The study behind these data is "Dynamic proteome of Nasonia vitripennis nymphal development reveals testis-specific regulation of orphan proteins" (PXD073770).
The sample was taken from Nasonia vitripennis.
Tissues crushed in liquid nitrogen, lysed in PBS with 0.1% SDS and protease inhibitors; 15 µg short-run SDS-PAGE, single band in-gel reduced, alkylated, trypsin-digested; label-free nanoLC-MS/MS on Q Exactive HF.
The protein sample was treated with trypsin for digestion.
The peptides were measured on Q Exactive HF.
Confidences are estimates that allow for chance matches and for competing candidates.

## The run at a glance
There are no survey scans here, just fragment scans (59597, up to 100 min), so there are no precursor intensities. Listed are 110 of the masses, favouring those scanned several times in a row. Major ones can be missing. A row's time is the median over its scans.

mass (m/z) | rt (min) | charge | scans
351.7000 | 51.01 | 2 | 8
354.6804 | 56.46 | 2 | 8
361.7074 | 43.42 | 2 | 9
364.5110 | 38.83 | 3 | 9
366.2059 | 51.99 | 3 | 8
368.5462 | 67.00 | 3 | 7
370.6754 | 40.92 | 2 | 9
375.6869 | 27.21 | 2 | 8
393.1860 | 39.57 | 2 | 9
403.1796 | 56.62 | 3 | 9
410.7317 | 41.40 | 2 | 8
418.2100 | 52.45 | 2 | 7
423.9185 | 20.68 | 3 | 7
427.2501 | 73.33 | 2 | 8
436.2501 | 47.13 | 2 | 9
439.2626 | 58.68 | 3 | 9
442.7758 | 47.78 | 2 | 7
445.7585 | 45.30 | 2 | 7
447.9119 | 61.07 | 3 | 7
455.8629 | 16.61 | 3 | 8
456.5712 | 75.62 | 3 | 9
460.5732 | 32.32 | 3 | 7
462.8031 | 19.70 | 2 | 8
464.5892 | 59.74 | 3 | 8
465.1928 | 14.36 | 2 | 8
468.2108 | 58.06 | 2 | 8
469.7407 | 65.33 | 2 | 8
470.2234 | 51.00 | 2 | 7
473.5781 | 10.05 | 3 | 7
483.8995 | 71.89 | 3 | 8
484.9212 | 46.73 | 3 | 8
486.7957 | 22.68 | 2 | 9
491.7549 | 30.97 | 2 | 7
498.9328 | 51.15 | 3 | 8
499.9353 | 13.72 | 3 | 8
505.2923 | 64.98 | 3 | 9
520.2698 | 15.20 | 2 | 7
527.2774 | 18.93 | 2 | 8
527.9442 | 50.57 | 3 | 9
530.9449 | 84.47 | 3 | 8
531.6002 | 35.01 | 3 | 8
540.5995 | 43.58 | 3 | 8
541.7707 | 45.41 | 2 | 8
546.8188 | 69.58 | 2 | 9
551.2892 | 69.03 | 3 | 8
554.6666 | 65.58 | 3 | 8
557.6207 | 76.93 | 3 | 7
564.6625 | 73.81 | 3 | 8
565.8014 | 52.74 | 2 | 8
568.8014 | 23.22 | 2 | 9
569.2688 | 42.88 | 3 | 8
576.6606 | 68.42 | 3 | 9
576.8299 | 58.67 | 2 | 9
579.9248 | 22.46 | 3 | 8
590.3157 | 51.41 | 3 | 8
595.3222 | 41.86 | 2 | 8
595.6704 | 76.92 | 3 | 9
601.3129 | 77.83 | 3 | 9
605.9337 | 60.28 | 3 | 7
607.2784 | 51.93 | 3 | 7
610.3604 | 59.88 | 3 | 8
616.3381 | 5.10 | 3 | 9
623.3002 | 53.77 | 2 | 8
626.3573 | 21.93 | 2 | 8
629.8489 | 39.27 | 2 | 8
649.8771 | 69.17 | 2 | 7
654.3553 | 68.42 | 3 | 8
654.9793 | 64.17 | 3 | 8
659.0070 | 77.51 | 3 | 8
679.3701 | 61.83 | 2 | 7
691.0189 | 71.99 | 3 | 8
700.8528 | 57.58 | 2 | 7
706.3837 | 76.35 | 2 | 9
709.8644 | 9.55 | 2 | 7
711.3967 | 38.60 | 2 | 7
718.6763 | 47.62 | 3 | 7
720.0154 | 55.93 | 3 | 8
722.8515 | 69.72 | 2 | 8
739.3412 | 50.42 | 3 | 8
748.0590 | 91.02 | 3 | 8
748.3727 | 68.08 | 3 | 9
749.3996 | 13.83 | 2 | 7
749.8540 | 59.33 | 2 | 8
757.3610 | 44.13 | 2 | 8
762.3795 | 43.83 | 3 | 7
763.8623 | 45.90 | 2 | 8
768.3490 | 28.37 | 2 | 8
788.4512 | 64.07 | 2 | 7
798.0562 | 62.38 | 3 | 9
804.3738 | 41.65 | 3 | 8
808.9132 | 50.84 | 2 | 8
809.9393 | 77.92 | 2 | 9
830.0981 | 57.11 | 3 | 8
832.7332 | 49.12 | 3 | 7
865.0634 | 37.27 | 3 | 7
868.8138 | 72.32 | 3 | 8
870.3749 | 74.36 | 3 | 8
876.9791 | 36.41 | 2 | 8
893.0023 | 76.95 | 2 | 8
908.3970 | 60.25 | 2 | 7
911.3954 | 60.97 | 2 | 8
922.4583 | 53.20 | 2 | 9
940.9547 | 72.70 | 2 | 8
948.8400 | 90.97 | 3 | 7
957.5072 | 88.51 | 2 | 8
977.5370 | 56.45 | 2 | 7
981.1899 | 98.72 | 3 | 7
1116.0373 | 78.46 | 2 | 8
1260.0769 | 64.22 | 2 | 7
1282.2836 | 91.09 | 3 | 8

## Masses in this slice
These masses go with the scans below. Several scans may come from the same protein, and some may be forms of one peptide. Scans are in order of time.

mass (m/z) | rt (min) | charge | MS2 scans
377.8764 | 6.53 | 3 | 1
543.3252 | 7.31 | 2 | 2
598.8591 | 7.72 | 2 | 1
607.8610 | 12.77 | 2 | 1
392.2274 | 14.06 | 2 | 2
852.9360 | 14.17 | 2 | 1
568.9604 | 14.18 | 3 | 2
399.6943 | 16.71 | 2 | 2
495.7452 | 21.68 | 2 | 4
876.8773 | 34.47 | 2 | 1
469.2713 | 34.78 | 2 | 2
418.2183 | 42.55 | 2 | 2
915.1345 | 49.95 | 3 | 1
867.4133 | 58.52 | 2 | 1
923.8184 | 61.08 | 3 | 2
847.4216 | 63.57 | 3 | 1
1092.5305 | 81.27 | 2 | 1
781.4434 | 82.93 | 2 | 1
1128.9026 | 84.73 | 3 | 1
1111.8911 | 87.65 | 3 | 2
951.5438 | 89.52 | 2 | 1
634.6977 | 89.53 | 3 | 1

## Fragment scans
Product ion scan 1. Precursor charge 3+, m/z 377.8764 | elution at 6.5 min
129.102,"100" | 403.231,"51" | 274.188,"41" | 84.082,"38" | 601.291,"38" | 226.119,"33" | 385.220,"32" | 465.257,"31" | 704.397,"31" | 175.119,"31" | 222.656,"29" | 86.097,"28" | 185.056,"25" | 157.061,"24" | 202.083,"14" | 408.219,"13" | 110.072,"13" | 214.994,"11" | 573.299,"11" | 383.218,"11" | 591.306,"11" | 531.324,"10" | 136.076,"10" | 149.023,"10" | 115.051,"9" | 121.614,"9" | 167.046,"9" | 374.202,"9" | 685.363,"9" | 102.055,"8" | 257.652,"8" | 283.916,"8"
Peptide call: IRDSEKEVR
P(correct): 99%
Lower-ranked matches: -
From: FYVE-type domain-containing protein (A0A7M7J0T8)
Ions assigned: y1 (175.12), y2 (274.19), y3 (403.23), y4 (531.32), y6++ (374.20), b3 (385.22), b5 (601.29), y4-NH3++ (257.65), a5 (573.30), Imm-K-NH3 (84.08), Imm-L/I (86.10), Imm-E (102.06)

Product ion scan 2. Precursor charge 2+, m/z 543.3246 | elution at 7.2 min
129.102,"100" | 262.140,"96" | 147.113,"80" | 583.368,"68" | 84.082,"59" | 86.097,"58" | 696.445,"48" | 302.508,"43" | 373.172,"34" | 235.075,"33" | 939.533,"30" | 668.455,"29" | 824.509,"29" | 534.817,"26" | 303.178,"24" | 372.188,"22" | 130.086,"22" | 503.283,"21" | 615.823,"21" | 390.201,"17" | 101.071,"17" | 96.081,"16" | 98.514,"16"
Peptide call: ARIKINQDK
P(correct): 60%
Lower-ranked matches: ARIKNIQDK (10%); none of these (30%)
From: RNA-directed DNA polymerase (A0A7M7Q491), if the peptide is right
Ions assigned (top candidate): y1 (147.11), y2 (262.14), y3 (390.20), b6 (696.45), b7 (824.51), b8 (939.53), y1-H2O (129.10), y1-NH3 (130.09), y3-H2O (372.19), y3-NH3 (373.17), a6 (668.46), prec-NH3++ (534.82), Imm-K-NH3 (84.08), Imm-L/I (86.10), Imm-Q (101.07)

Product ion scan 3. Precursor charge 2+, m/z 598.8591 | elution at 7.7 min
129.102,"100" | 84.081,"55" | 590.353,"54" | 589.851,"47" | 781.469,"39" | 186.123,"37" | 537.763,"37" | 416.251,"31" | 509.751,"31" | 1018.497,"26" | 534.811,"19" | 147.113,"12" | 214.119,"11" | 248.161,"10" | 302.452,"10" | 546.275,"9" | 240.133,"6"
Peptide call: NVSRPVKPATK
P(correct): 90%
Lower-ranked matches: -
From: Ubiquitin carboxyl-terminal hydrolase 47 (A0A7M7QBM2)
Ions assigned: y1 (147.11), y2 (248.16), y4 (416.25), b2 (214.12), b7 (781.47), y1-H2O (129.10), a2 (186.12), prec-H2O++ (589.85), Imm-K-NH3 (84.08), prec-H2O++ isotope (590.35)

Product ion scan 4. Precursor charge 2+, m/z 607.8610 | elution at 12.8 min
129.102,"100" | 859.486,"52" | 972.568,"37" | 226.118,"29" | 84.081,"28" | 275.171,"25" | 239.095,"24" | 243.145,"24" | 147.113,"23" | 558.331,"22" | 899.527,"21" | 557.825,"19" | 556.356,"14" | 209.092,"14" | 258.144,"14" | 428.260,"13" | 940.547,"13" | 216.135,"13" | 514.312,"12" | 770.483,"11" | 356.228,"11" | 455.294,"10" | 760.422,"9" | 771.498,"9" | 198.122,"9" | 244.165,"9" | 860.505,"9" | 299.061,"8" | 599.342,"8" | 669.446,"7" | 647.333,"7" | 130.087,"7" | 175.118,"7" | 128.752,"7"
Peptide call: NKLVLKEDQK
P(correct): 99%
Lower-ranked matches: -
From: Ubiquitin carboxyl-terminal hydrolase 47 (A0A7M7QBM2)
Ions assigned: y1 (147.11), y2 (275.17), y5 (647.33), y6 (760.42), y7 (859.49), y8 (972.57), b2 (243.15), b3 (356.23), b4 (455.29), b8 (940.55), y1-H2O (129.10), y1-NH3 (130.09), y2-NH3 (258.14), b2-NH3 (226.12), prec-NH3++ (599.34), Imm-K-NH3 (84.08)

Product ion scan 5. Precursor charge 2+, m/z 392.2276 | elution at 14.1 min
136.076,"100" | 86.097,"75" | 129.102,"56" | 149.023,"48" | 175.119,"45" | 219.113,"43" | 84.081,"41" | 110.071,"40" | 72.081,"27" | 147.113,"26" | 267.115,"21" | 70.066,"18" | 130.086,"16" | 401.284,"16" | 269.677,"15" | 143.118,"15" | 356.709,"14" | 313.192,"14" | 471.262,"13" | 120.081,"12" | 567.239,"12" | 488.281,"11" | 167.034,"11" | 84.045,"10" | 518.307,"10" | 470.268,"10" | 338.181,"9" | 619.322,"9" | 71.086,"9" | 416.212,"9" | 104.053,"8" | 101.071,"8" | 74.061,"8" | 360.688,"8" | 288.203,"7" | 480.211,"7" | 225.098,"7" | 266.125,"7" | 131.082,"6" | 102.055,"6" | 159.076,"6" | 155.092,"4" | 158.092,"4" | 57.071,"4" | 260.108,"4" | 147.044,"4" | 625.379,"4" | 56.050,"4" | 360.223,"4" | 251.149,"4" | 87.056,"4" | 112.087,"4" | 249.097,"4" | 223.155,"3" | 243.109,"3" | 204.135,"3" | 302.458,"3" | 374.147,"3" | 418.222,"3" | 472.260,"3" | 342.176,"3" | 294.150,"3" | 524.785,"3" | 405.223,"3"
Peptide call: none found

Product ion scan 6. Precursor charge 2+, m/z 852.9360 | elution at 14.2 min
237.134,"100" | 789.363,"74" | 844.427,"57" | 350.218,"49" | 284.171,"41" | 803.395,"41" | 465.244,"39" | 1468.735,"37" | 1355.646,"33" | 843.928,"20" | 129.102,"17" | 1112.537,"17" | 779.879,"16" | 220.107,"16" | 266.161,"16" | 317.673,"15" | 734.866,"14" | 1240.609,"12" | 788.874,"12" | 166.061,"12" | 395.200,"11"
Peptide call: VHLDKNEQTNIEHK
P(correct): 99%
Lower-ranked matches: -
From: 40S ribosomal protein S7 (100114772, A0A7M7QMA7)
Ions assigned: y2 (284.17), y9 (1112.54), y10 (1240.61), y11 (1355.65), y12 (1468.74), y12++ (734.87), y13++ (803.40), b2 (237.13), b3 (350.22), b4 (465.24), b13++ (779.88), y1-H2O (129.10), y2-H2O (266.16), y3-H2O (395.20), prec-H2O++ (843.93), prec-NH3++ (844.43)

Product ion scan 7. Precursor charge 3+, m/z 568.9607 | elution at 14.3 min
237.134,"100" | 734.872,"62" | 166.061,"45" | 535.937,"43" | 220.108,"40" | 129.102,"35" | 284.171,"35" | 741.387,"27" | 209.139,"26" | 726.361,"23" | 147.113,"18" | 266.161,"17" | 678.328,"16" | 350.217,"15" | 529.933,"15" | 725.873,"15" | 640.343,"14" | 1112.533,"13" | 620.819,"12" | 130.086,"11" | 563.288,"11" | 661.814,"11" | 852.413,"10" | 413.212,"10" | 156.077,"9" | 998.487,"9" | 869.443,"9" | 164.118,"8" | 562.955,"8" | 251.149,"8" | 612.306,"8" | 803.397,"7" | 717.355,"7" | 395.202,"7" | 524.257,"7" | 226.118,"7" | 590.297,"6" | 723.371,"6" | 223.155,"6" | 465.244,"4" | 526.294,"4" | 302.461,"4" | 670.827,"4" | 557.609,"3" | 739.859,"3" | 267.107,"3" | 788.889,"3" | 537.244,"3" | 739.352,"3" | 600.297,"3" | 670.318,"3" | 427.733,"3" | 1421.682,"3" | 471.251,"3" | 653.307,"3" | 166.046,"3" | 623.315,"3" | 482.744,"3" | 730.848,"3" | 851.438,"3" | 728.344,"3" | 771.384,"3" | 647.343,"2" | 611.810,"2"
Same neutral mass as scan 6, at another charge and at about the same time. The peaks in common include that scan's b2, b3, b4, y2, y9, y12++ and y13++.
Peptide call: VHLDKNEQTNIEHK
P(correct): 99%
Lower-ranked matches: -
From: 40S ribosomal protein S7 (100114772, A0A7M7QMA7)
Ions assigned: y1 (147.11), y2 (284.17), y3 (413.21), y4 (526.29), y5 (640.34), y6 (741.39), y7 (869.44), y8 (998.49), y9 (1112.53), y10++ (620.82), y11++ (678.33), y12++ (734.87), y13++ (803.40), y13+++ (535.94), b2 (237.13), b3 (350.22), b4 (465.24), b8++ (482.74), b10++ (590.30), b12 (1421.68), y1-H2O (129.10), y1-NH3 (130.09), y2-H2O (266.16), y3-H2O (395.20), y5-NH3 (623.32), y6-H2O (723.37), y7-H2O (851.44), y7-NH3 (852.41), y10-H2O++ (611.81), y10-NH3++ (612.31), y12-H2O++ (725.87), y12-NH3++ (726.36), b9-H2O++ (524.26), a2 (209.14), prec-H2O+++ (562.96), prec-NH3+++ (563.29), int HL-CO (223.16), int HL (251.15), int EH (267.11), int LDKN (471.25)

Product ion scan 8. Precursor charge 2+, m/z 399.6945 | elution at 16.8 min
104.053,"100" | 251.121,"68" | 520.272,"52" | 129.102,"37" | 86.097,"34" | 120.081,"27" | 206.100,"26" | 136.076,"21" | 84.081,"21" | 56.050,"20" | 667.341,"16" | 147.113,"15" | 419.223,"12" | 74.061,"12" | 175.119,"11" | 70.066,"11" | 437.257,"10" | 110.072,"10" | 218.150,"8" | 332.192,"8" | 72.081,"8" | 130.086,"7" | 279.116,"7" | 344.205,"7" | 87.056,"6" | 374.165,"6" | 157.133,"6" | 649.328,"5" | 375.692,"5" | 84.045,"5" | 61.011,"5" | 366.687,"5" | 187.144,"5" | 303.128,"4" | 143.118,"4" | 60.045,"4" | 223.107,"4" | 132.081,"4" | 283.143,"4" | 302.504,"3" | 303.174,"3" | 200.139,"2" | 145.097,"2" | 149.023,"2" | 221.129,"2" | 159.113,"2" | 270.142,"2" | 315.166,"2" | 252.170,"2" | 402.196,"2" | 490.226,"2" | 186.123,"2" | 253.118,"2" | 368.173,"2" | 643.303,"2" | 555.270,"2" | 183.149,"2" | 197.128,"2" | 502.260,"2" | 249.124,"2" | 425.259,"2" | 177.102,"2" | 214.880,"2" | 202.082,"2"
Peptide call: MFTSNAK
P(correct): 99%
Lower-ranked matches: -
From: 40S ribosomal protein S7 (100114772, A0A7M7QMA7)
Ions assigned: y1 (147.11), y2 (218.15), y3 (332.19), y4 (419.22), y5 (520.27), y6 (667.34), b2 (279.12), y1-H2O (129.10), y1-NH3 (130.09), y2-H2O (200.14), y3-NH3 (315.17), y4-NH3 (402.20), y5-H2O (502.26), y6-H2O (649.33), a2 (251.12), int SN (202.08), int FT-CO (221.13), int FT (249.12), int TSN (303.13), int TSNA (374.17), Imm-S (60.05), Imm-T (74.06), Imm-K-NH3 (84.08), Imm-N (87.06), Imm-M (104.05), Imm-F (120.08)

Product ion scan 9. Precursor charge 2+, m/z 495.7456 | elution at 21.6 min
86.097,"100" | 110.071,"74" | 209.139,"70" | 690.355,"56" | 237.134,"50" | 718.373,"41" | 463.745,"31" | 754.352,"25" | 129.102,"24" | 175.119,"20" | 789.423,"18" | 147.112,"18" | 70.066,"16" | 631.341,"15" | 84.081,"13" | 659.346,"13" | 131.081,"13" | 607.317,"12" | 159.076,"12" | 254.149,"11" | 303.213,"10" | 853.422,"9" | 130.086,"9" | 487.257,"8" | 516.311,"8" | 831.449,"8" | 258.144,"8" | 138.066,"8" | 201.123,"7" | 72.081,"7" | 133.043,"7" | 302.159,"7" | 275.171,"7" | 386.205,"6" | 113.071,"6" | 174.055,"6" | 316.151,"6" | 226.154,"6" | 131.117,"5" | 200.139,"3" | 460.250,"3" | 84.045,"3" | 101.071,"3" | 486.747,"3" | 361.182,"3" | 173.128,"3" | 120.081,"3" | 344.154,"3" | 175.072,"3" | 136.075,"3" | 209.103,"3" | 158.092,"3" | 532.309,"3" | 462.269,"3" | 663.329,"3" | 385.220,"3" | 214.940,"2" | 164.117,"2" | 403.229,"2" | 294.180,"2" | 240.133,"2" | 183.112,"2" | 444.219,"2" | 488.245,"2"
Peptide call: HVM(ox)FVGER
P(correct): 99%
Lower-ranked matches: -
From: 40S ribosomal protein S7 (100114772, A0A7M7QMA7)
Ions assigned: y1 (175.12), y3 (361.18), y4 (460.25), y5 (607.32), y6 (754.35), y7 (853.42), b2 (237.13), y1-NH3 (158.09), y3-NH3 (344.15), y6-CH4SO (690.36), y7-CH4SO (789.42), a2 (209.14), prec-CH4SO++ (463.75), Imm-V (72.08), Imm-E-H2O (84.05), Imm-H (110.07), Imm-F (120.08)
Likely also present: GTISDIQQK/2 at m/z 495.27, with y1 (147.11), b2 (159.08), y2 (275.17), y3 (403.23), y4 (516.31), y5 (631.34), y6 (718.37), y7 (831.45)

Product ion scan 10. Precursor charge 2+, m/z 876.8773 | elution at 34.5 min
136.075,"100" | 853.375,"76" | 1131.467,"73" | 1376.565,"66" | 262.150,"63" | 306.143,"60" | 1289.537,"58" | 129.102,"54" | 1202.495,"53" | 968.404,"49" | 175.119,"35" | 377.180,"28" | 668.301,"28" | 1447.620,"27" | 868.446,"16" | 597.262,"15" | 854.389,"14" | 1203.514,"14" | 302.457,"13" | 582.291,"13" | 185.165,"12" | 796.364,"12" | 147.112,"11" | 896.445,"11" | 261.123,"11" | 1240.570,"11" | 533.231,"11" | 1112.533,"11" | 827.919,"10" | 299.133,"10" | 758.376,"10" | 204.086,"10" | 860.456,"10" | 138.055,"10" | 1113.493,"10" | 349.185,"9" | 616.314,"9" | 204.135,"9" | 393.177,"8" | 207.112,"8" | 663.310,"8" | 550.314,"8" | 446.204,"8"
Peptide call: AAYASSAYDGQAGYDSR
P(correct): 99%
Lower-ranked matches: -
From: RRM domain-containing protein (A0A7M7HAX2)
Ions assigned: y1 (175.12), y2 (262.15), y5 (597.26), y6 (668.30), y7 (796.36), y8 (853.38), y9 (968.40), y10 (1131.47), y11 (1202.50), y12 (1289.54), y14 (1447.62), b3 (306.14), b4 (377.18), b14 (1376.57), b5-H2O (446.20), b6-H2O (533.23), a4 (349.19), int AYAS (393.18), Imm-Y (136.08)

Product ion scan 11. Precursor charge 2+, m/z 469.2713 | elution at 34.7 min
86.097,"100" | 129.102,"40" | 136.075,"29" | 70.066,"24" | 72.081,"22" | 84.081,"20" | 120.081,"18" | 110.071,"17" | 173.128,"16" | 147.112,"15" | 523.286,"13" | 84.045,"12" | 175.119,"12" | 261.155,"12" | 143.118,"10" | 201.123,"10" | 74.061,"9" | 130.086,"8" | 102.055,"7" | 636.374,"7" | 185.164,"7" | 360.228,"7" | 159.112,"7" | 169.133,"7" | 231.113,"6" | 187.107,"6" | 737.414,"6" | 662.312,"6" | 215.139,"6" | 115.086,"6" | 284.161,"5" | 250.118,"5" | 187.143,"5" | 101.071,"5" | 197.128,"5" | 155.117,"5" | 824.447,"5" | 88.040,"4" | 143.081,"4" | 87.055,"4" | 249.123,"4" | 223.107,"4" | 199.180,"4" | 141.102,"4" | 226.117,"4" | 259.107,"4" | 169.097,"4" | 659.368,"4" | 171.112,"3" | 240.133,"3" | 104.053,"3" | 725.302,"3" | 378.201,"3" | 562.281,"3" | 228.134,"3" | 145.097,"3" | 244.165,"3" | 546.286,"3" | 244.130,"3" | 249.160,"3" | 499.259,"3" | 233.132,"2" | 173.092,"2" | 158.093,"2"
Peptide call: LSTLYVNK
P(correct): 99%
Lower-ranked matches: -
From: Ubiquitin carboxyl-terminal hydrolase 47 (A0A7M7QBM2)
Ions assigned: y1 (147.11), y2 (261.16), y3 (360.23), y4 (523.29), y5 (636.37), y6 (737.41), y7 (824.45), b2 (201.12), y1-H2O (129.10), y1-NH3 (130.09), y2-NH3 (244.13), b3-H2O (284.16), b6-H2O (659.37), a2 (173.13), int TL-CO (187.14), int TL-H2O (197.13), int TL (215.14), int TLY (378.20), Imm-V (72.08), Imm-T (74.06), Imm-K-NH3 (84.08), Imm-L/I (86.10), Imm-N (87.06), Imm-Y (136.08)

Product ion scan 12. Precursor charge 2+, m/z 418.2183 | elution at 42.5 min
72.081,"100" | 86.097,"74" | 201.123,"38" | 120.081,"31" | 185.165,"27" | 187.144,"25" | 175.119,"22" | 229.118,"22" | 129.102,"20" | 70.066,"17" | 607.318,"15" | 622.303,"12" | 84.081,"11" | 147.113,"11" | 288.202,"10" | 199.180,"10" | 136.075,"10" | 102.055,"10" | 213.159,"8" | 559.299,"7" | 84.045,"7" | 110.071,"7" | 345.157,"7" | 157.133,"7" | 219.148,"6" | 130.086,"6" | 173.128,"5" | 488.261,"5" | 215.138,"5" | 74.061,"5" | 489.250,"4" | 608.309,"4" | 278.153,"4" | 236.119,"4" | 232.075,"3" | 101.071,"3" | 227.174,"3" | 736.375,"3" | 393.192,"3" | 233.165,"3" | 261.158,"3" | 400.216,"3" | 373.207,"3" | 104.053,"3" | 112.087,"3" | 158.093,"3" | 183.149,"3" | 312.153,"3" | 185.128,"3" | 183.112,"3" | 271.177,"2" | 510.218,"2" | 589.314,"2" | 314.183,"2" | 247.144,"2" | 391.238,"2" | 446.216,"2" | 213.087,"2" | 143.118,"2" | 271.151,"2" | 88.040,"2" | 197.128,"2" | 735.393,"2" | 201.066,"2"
Peptide call: VESMTLR
P(correct): 90%
Lower-ranked matches: -
From: Titin (A0A7M7QN63)
Ions assigned: y1 (175.12), y2 (288.20), y5 (607.32), b2 (229.12), y1-NH3 (158.09), y2-NH3 (271.18), y5-H2O (589.31), a2 (201.12), int TL-CO (187.14), int TL-H2O (197.13), int TL (215.14), Imm-V (72.08), Imm-T (74.06), Imm-E-H2O (84.05), Imm-L/I (86.10), Imm-E (102.06), Imm-M (104.05), Imm-R-NH3 (112.09)

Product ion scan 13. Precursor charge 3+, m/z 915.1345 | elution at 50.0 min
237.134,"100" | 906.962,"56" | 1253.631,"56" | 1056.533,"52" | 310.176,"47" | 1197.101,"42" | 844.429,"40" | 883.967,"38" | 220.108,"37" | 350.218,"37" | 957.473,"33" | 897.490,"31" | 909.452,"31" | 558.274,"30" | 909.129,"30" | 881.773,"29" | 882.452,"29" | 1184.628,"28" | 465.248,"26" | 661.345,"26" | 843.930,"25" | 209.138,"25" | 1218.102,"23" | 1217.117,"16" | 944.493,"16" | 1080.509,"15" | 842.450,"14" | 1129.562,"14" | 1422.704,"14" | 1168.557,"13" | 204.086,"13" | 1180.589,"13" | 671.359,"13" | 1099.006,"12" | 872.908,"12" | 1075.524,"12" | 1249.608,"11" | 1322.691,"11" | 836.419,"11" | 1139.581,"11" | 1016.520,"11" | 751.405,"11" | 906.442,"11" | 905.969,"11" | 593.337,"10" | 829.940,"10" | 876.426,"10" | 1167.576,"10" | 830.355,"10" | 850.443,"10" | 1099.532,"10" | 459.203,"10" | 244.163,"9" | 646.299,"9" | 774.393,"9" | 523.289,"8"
Peptide call: VHLDKNEQTNIEHKVDTFANVYK via the M+1 peak
P(correct): 99%
Lower-ranked matches: -
From: 40S ribosomal protein S7 (100114772, A0A7M7QMA7)
Ions assigned: y2 (310.18), y4 (523.29), y7 (842.45), y8 (957.47), y9 (1056.53), y10 (1184.63), y11++ (661.35), y18++ (1075.52), y19++ (1139.58), y20++ (1197.10), y21++ (1253.63), y22+++ (881.77), b2 (237.13), b3 (350.22), b4 (465.25), b5 (593.34), b7 (836.42), b14++ (843.93), b20++ (1167.58), b21++ (1217.12), a2 (209.14), prec-NH3+++ (909.13), b14++ isotope (844.43)

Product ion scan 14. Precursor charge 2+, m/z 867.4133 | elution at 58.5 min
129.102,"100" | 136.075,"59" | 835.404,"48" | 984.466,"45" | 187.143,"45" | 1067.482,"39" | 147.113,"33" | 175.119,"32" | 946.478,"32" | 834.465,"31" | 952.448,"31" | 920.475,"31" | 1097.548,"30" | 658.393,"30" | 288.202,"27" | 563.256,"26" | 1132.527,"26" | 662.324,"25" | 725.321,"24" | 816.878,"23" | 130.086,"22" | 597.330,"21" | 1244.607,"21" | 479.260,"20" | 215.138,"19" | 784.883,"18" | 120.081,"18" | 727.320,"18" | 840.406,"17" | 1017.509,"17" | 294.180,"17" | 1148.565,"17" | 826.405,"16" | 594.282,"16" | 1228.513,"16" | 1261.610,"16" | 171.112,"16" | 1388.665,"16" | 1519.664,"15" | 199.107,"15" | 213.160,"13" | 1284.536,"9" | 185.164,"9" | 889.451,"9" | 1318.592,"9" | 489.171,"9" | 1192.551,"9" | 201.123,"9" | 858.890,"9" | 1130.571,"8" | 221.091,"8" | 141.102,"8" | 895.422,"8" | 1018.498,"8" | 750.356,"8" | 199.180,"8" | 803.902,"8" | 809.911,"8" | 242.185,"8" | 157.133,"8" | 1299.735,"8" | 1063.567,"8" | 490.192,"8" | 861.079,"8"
Peptide call: TISNGEDAGNIVC(cam)DLR
P(correct): 99%
Lower-ranked matches: -
From: Uncharacterized protein (100680487, A0A7M7IVX0)
Ions assigned: y1 (175.12), y2 (288.20), y4 (563.26), y5 (662.32), y7 (889.45), y8 (946.48), y9 (1017.51), y10 (1132.53), y12 (1318.59), y14 (1519.66), y15++ (816.88), b2 (215.14), a2 (187.14), prec-NH3++ (858.89)

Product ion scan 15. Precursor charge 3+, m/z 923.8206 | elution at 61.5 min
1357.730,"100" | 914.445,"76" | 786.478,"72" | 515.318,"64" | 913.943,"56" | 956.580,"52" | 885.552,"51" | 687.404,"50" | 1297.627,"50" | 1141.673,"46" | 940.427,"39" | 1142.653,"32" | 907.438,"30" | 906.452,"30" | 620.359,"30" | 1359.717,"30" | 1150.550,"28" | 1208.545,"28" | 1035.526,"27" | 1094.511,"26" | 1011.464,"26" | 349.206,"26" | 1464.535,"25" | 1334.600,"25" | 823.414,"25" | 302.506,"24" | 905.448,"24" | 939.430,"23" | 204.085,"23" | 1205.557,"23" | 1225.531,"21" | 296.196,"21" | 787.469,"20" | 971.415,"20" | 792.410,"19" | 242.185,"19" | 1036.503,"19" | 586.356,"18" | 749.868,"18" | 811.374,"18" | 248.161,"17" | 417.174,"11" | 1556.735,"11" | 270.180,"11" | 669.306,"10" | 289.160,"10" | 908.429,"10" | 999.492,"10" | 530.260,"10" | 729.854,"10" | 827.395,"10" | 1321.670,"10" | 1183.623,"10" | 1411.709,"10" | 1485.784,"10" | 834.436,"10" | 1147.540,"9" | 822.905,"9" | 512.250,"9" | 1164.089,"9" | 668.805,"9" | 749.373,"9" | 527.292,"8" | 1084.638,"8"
Peptide call: not identified
A peptide near this m/z would explain some peaks: ISLKPPGM(ox)DNLTESQGQAVVTAPISAK/3 at m/z 923.49, with y5 (515.32), y6 (586.36), y7 (687.40), y10 (956.58), y11 (1084.64), y15 (1485.78)

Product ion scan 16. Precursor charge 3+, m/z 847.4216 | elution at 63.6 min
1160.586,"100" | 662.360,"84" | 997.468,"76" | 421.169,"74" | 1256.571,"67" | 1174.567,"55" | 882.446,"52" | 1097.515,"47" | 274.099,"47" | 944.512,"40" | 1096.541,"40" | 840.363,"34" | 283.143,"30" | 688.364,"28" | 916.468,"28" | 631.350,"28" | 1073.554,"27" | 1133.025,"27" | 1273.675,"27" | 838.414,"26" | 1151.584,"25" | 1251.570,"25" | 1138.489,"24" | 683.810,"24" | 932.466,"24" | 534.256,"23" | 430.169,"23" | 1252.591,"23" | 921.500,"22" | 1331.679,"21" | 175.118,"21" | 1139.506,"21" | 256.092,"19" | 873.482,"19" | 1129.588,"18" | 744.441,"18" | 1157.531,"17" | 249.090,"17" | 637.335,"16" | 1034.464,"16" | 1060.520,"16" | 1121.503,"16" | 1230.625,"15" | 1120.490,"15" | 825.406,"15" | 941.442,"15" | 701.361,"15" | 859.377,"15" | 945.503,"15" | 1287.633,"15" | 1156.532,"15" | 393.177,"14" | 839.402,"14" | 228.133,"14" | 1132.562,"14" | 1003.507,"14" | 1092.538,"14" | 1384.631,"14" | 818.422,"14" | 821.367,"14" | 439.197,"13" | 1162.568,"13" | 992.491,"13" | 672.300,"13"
Peptide call: FTGSHFYPNSLINQNNESELVK via the M+2 peak
P(correct): 90%
Lower-ranked matches: -
From: Ubiquitin carboxyl-terminal hydrolase 47 (A0A7M7QBM2)
Ions assigned: y7 (818.42), y8 (932.47), y9 (1060.52), y10 (1174.57), y11 (1287.63), b4 (393.18), b7 (840.36), b10 (1138.49), b11 (1251.57), y10-NH3 (1157.53), b10-H2O (1120.49)

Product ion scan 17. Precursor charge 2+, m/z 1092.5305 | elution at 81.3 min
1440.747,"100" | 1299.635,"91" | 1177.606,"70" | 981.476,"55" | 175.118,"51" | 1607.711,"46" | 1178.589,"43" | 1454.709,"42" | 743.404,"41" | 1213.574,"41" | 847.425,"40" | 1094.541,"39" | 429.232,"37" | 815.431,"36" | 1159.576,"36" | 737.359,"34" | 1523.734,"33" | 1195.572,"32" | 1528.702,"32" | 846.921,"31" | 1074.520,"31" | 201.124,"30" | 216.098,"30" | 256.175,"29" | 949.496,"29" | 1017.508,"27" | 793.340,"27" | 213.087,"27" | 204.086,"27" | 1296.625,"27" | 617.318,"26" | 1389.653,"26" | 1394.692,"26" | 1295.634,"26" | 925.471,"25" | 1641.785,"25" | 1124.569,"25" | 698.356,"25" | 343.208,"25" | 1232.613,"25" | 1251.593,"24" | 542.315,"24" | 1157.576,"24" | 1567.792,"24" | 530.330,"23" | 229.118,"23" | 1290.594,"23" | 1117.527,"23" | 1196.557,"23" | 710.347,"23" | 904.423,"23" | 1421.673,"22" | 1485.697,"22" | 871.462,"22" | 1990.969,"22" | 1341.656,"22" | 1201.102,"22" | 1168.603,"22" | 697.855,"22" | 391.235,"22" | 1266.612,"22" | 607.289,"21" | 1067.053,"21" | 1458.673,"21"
Peptide call: not identified

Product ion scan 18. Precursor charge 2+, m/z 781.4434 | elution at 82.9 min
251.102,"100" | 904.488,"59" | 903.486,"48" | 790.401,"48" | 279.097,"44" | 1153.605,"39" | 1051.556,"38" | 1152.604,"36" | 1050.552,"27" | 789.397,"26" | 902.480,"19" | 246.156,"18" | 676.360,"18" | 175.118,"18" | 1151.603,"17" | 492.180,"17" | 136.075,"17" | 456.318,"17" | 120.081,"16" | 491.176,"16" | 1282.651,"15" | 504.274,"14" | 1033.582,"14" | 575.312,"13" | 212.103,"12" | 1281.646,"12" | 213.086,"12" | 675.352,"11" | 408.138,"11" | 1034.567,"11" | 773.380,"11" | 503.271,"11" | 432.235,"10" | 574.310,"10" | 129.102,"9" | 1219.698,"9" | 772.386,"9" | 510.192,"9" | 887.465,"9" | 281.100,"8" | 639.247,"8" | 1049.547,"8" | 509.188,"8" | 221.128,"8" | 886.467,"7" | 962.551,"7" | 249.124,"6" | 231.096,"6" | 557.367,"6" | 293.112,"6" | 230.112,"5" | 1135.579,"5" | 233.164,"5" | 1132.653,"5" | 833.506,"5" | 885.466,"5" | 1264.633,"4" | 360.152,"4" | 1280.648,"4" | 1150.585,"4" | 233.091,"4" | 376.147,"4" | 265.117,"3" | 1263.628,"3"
Peptide call: GTALSVAEYLTPVLK
P(correct): 90%
Lower-ranked matches: -
From: Ubiquitin-like-conjugating enzyme ATG3 (100117868, A0A7M7G2C7)
Ions assigned: y4 (456.32), y5 (557.37), y7 (833.51), y8 (962.55), y9 (1033.58), y10 (1132.65), y11 (1219.70), b3 (230.11), y1-H2O (129.10), b3-H2O (212.10), Imm-Y (136.08)

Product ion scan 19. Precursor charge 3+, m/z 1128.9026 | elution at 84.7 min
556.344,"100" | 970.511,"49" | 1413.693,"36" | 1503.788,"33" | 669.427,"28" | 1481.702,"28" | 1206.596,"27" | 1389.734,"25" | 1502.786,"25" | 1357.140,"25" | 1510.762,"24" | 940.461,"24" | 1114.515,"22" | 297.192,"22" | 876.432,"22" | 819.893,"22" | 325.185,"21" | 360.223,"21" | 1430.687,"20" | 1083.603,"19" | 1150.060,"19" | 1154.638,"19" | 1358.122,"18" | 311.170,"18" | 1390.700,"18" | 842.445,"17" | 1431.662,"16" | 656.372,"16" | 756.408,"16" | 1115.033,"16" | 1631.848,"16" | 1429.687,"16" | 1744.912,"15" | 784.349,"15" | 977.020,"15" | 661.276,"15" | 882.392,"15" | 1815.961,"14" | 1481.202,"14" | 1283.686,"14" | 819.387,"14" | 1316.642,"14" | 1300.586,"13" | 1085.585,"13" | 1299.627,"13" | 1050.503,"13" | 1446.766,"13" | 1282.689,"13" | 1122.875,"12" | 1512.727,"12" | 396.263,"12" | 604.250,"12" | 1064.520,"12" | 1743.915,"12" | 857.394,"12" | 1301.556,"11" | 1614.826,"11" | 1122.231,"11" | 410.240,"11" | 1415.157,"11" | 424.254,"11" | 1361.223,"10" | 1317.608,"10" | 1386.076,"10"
Peptide call: AGPVVTDNGNFILDWQFPDNVKDWPAVNQK
P(correct): 90%
Lower-ranked matches: -
From: Ribose-5-phosphate isomerase (A0A7M7G8M5)
Ions assigned: y6 (656.37), y7 (842.45), y9 (1085.59), y13 (1510.76), y24++ (1430.69), y25++ (1481.20), b4 (325.19), b5 (424.25), b14 (1413.69), y8-NH3 (940.46), a4 (297.19), prec-H2O+++ (1122.88), y25++ isotope (1481.70)

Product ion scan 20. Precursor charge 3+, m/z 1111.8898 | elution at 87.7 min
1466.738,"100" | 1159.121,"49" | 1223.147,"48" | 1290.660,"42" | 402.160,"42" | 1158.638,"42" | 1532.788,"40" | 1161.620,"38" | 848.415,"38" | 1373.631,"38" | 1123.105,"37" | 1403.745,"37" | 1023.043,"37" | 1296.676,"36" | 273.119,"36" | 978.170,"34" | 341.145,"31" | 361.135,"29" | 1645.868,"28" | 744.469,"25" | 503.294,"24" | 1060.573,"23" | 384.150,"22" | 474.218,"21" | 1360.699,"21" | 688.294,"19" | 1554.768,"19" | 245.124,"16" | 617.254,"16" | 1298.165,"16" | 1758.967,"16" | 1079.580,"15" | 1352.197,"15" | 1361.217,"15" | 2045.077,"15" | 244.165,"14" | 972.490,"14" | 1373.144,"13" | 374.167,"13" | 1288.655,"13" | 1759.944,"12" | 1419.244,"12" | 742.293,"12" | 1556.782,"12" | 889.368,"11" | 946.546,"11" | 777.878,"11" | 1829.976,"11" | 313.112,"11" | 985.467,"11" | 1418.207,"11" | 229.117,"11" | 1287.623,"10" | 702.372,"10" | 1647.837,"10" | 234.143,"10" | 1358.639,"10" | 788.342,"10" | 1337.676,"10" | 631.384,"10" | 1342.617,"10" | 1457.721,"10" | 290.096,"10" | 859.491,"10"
Peptide call: SGGAEPDQFEASISQALLELETNSDLKSQLR
P(correct): 99%
Lower-ranked matches: -
From: 40S ribosomal protein S7 (100114772, A0A7M7QMA7)
Ions assigned: y4 (503.29), y5 (631.38), y6 (744.47), y7 (859.49), y8 (946.55), y9 (1060.57), y10 (1161.62), y11 (1290.66), y12 (1403.75), y12++ (702.37), y13 (1532.79), y14 (1645.87), y15 (1758.97), y16 (1829.98), y18 (2045.08), y18++ (1023.04), y19++ (1079.58), y20++ (1123.11), y21++ (1158.64), y22++ (1223.15), y23++ (1296.68), y24++ (1360.70), y25++ (1418.21), y26++ (1466.74), b4 (273.12), b5 (402.16), b8 (742.29), b9 (889.37), y24-NH3++ (1352.20), y26-H2O++ (1457.72), b5-H2O (384.15), a4 (245.12), a5 (374.17), int DL (229.12), int PDQ (341.15), int PDQFE (617.25), int PDQFEA (688.29)

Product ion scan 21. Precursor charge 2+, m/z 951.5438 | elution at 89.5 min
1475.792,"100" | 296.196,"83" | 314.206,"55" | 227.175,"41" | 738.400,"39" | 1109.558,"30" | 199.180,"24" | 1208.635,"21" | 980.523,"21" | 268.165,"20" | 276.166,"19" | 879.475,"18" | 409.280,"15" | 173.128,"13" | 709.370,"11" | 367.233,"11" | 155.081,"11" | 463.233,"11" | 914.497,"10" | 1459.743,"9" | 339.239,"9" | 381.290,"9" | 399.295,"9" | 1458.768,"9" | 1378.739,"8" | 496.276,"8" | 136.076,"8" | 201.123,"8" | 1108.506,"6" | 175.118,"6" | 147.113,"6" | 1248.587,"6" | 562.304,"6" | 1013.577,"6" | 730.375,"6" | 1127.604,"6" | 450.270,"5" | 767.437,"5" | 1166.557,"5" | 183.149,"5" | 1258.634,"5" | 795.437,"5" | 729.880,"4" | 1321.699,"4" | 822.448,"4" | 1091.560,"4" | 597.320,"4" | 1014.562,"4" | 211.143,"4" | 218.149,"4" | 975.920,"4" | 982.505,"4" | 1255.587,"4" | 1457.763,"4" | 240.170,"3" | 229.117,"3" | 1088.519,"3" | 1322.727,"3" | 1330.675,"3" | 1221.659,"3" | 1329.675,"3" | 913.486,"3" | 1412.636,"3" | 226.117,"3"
Peptide call: LLSIPGLVETGLFVNMAK
P(correct): 99%
Lower-ranked matches: -
From: Ribose-5-phosphate isomerase (A0A7M7G8M5)
Ions assigned: y1 (147.11), y2 (218.15), y4 (463.23), y5 (562.30), y6 (709.37), y7 (822.45), y8 (879.48), y9 (980.52), y10 (1109.56), y11 (1208.64), y13 (1378.74), y14 (1475.79), y14++ (738.40), b2 (227.18), b3 (314.21), y2-NH3 (201.12), y10-H2O (1091.56), y14-NH3 (1458.77), y14-NH3++ (729.88), b3-H2O (296.20), b4-H2O (409.28), a2 (199.18), int PG (155.08), int IP-CO (183.15), int IP (211.14), int VE (229.12), int IPG (268.17), int PGLV (367.23), int PGLVE (496.28), int PGLVET (597.32), y14-NH3++ isotope (730.38)

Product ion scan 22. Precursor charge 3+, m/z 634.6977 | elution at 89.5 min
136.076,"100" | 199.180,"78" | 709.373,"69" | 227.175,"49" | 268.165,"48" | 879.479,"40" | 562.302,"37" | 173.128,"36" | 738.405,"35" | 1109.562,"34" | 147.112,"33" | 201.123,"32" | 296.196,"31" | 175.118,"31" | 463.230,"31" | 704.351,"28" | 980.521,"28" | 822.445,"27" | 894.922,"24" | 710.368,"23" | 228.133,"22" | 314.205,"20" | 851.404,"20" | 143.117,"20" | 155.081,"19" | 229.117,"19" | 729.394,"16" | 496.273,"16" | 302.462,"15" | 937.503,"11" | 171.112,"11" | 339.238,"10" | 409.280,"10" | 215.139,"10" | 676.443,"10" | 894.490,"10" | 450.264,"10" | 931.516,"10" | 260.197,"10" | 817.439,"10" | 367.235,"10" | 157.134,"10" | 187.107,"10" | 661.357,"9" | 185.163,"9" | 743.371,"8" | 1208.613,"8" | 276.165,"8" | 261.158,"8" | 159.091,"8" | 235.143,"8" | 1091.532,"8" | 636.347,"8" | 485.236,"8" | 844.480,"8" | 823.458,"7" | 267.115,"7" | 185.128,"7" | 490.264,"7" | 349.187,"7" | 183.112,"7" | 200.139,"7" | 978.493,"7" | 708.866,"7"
Same neutral mass as scan 21, in a different charge state and at about the same time. Recurring here: scan 21's y5, y6, y7, y8, y9, y10, y11 and y14++.
Peptide call: LLSIPGLVETGLFVNMAK
P(correct): 99%
Lower-ranked matches: -
From: Ribose-5-phosphate isomerase (A0A7M7G8M5)
Ions assigned: y1 (147.11), y3 (349.19), y4 (463.23), y5 (562.30), y6 (709.37), y7 (822.45), y8 (879.48), y9 (980.52), y10 (1109.56), y11 (1208.61), y12++ (661.36), y14++ (738.41), b2 (227.18), b3 (314.21), y2-H2O (200.14), y2-NH3 (201.12), y14-H2O++ (729.39), b3-H2O (296.20), b4-H2O (409.28), b7-H2O (676.44), a2 (199.18), int GL-CO (143.12), int PG (155.08), int GL (171.11), int VE (229.12), int LF (261.16), int IPG (268.17), int PGLV (367.24), int PGLVE (496.27)

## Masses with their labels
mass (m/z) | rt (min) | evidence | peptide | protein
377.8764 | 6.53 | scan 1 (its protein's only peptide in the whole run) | IRDSEKEVR | FYVE-type domain-containing protein (A0A7M7J0T8) (rests on one peptide)
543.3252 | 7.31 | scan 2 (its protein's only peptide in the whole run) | ARIKINQDK (uncertain) | RNA-directed DNA polymerase (A0A7M7Q491), if the peptide is right (rests on one peptide)
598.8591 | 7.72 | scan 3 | NVSRPVKPATK | Ubiquitin carboxyl-terminal hydrolase 47 (A0A7M7QBM2)
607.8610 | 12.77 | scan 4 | NKLVLKEDQK | Ubiquitin carboxyl-terminal hydrolase 47 (A0A7M7QBM2)
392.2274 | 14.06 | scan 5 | unlabelled | -
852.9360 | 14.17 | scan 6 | VHLDKNEQTNIEHK | 40S ribosomal protein S7 (A0A7M7QMA7)
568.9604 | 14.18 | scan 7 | VHLDKNEQTNIEHK | 40S ribosomal protein S7 (A0A7M7QMA7)
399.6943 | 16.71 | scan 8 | MFTSNAK | 40S ribosomal protein S7 (A0A7M7QMA7)
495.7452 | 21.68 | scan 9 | HVM(ox)FVGER | 40S ribosomal protein S7 (A0A7M7QMA7)
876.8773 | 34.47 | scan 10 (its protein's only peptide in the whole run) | AAYASSAYDGQAGYDSR | RRM domain-containing protein (A0A7M7HAX2) (rests on one peptide)
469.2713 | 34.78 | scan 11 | LSTLYVNK | Ubiquitin carboxyl-terminal hydrolase 47 (A0A7M7QBM2)
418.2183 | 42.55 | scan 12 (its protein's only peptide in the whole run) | VESMTLR | Titin (A0A7M7QN63) (rests on one peptide)
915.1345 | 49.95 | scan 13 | VHLDKNEQTNIEHKVDTFANVYK via the M+1 peak | 40S ribosomal protein S7 (A0A7M7QMA7)
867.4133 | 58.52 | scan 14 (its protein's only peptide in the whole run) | TISNGEDAGNIVC(cam)DLR | Uncharacterized protein (A0A7M7IVX0) (rests on one peptide)
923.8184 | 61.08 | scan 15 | unlabelled | -
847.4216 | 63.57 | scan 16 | FTGSHFYPNSLINQNNESELVK via the M+2 peak | Ubiquitin carboxyl-terminal hydrolase 47 (A0A7M7QBM2)
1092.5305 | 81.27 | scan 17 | unlabelled | -
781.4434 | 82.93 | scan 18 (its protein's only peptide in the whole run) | GTALSVAEYLTPVLK | Ubiquitin-like-conjugating enzyme ATG3 (A0A7M7G2C7) (rests on one peptide)
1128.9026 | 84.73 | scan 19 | AGPVVTDNGNFILDWQFPDNVKDWPAVNQK | Ribose-5-phosphate isomerase (A0A7M7G8M5)
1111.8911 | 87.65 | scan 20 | SGGAEPDQFEASISQALLELETNSDLKSQLR | 40S ribosomal protein S7 (A0A7M7QMA7)
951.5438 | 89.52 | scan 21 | LLSIPGLVETGLFVNMAK | Ribose-5-phosphate isomerase (A0A7M7G8M5)
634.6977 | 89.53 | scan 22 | LLSIPGLVETGLFVNMAK | Ribose-5-phosphate isomerase (A0A7M7G8M5)

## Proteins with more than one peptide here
- Scans 3, 4, 11 and 16: 4 peptides of Ubiquitin carboxyl-terminal hydrolase 47 (A0A7M7QBM2). These scans cover residues 115-125, 950-971, 1030-1039 and 1071-1078 of its 1277 residues.
- Scans 6, 7, 8, 9, 13 and 20: 5 peptides of 40S ribosomal protein S7 (100114772, A0A7M7QMA7). These scans cover residues 2-8, 12-42, 91-98 and 156-178 of its 194 residues.
- Scans 19, 21 and 22: 2 peptides of Ribose-5-phosphate isomerase (A0A7M7G8M5). These scans cover residues 232-279 of its 294 residues.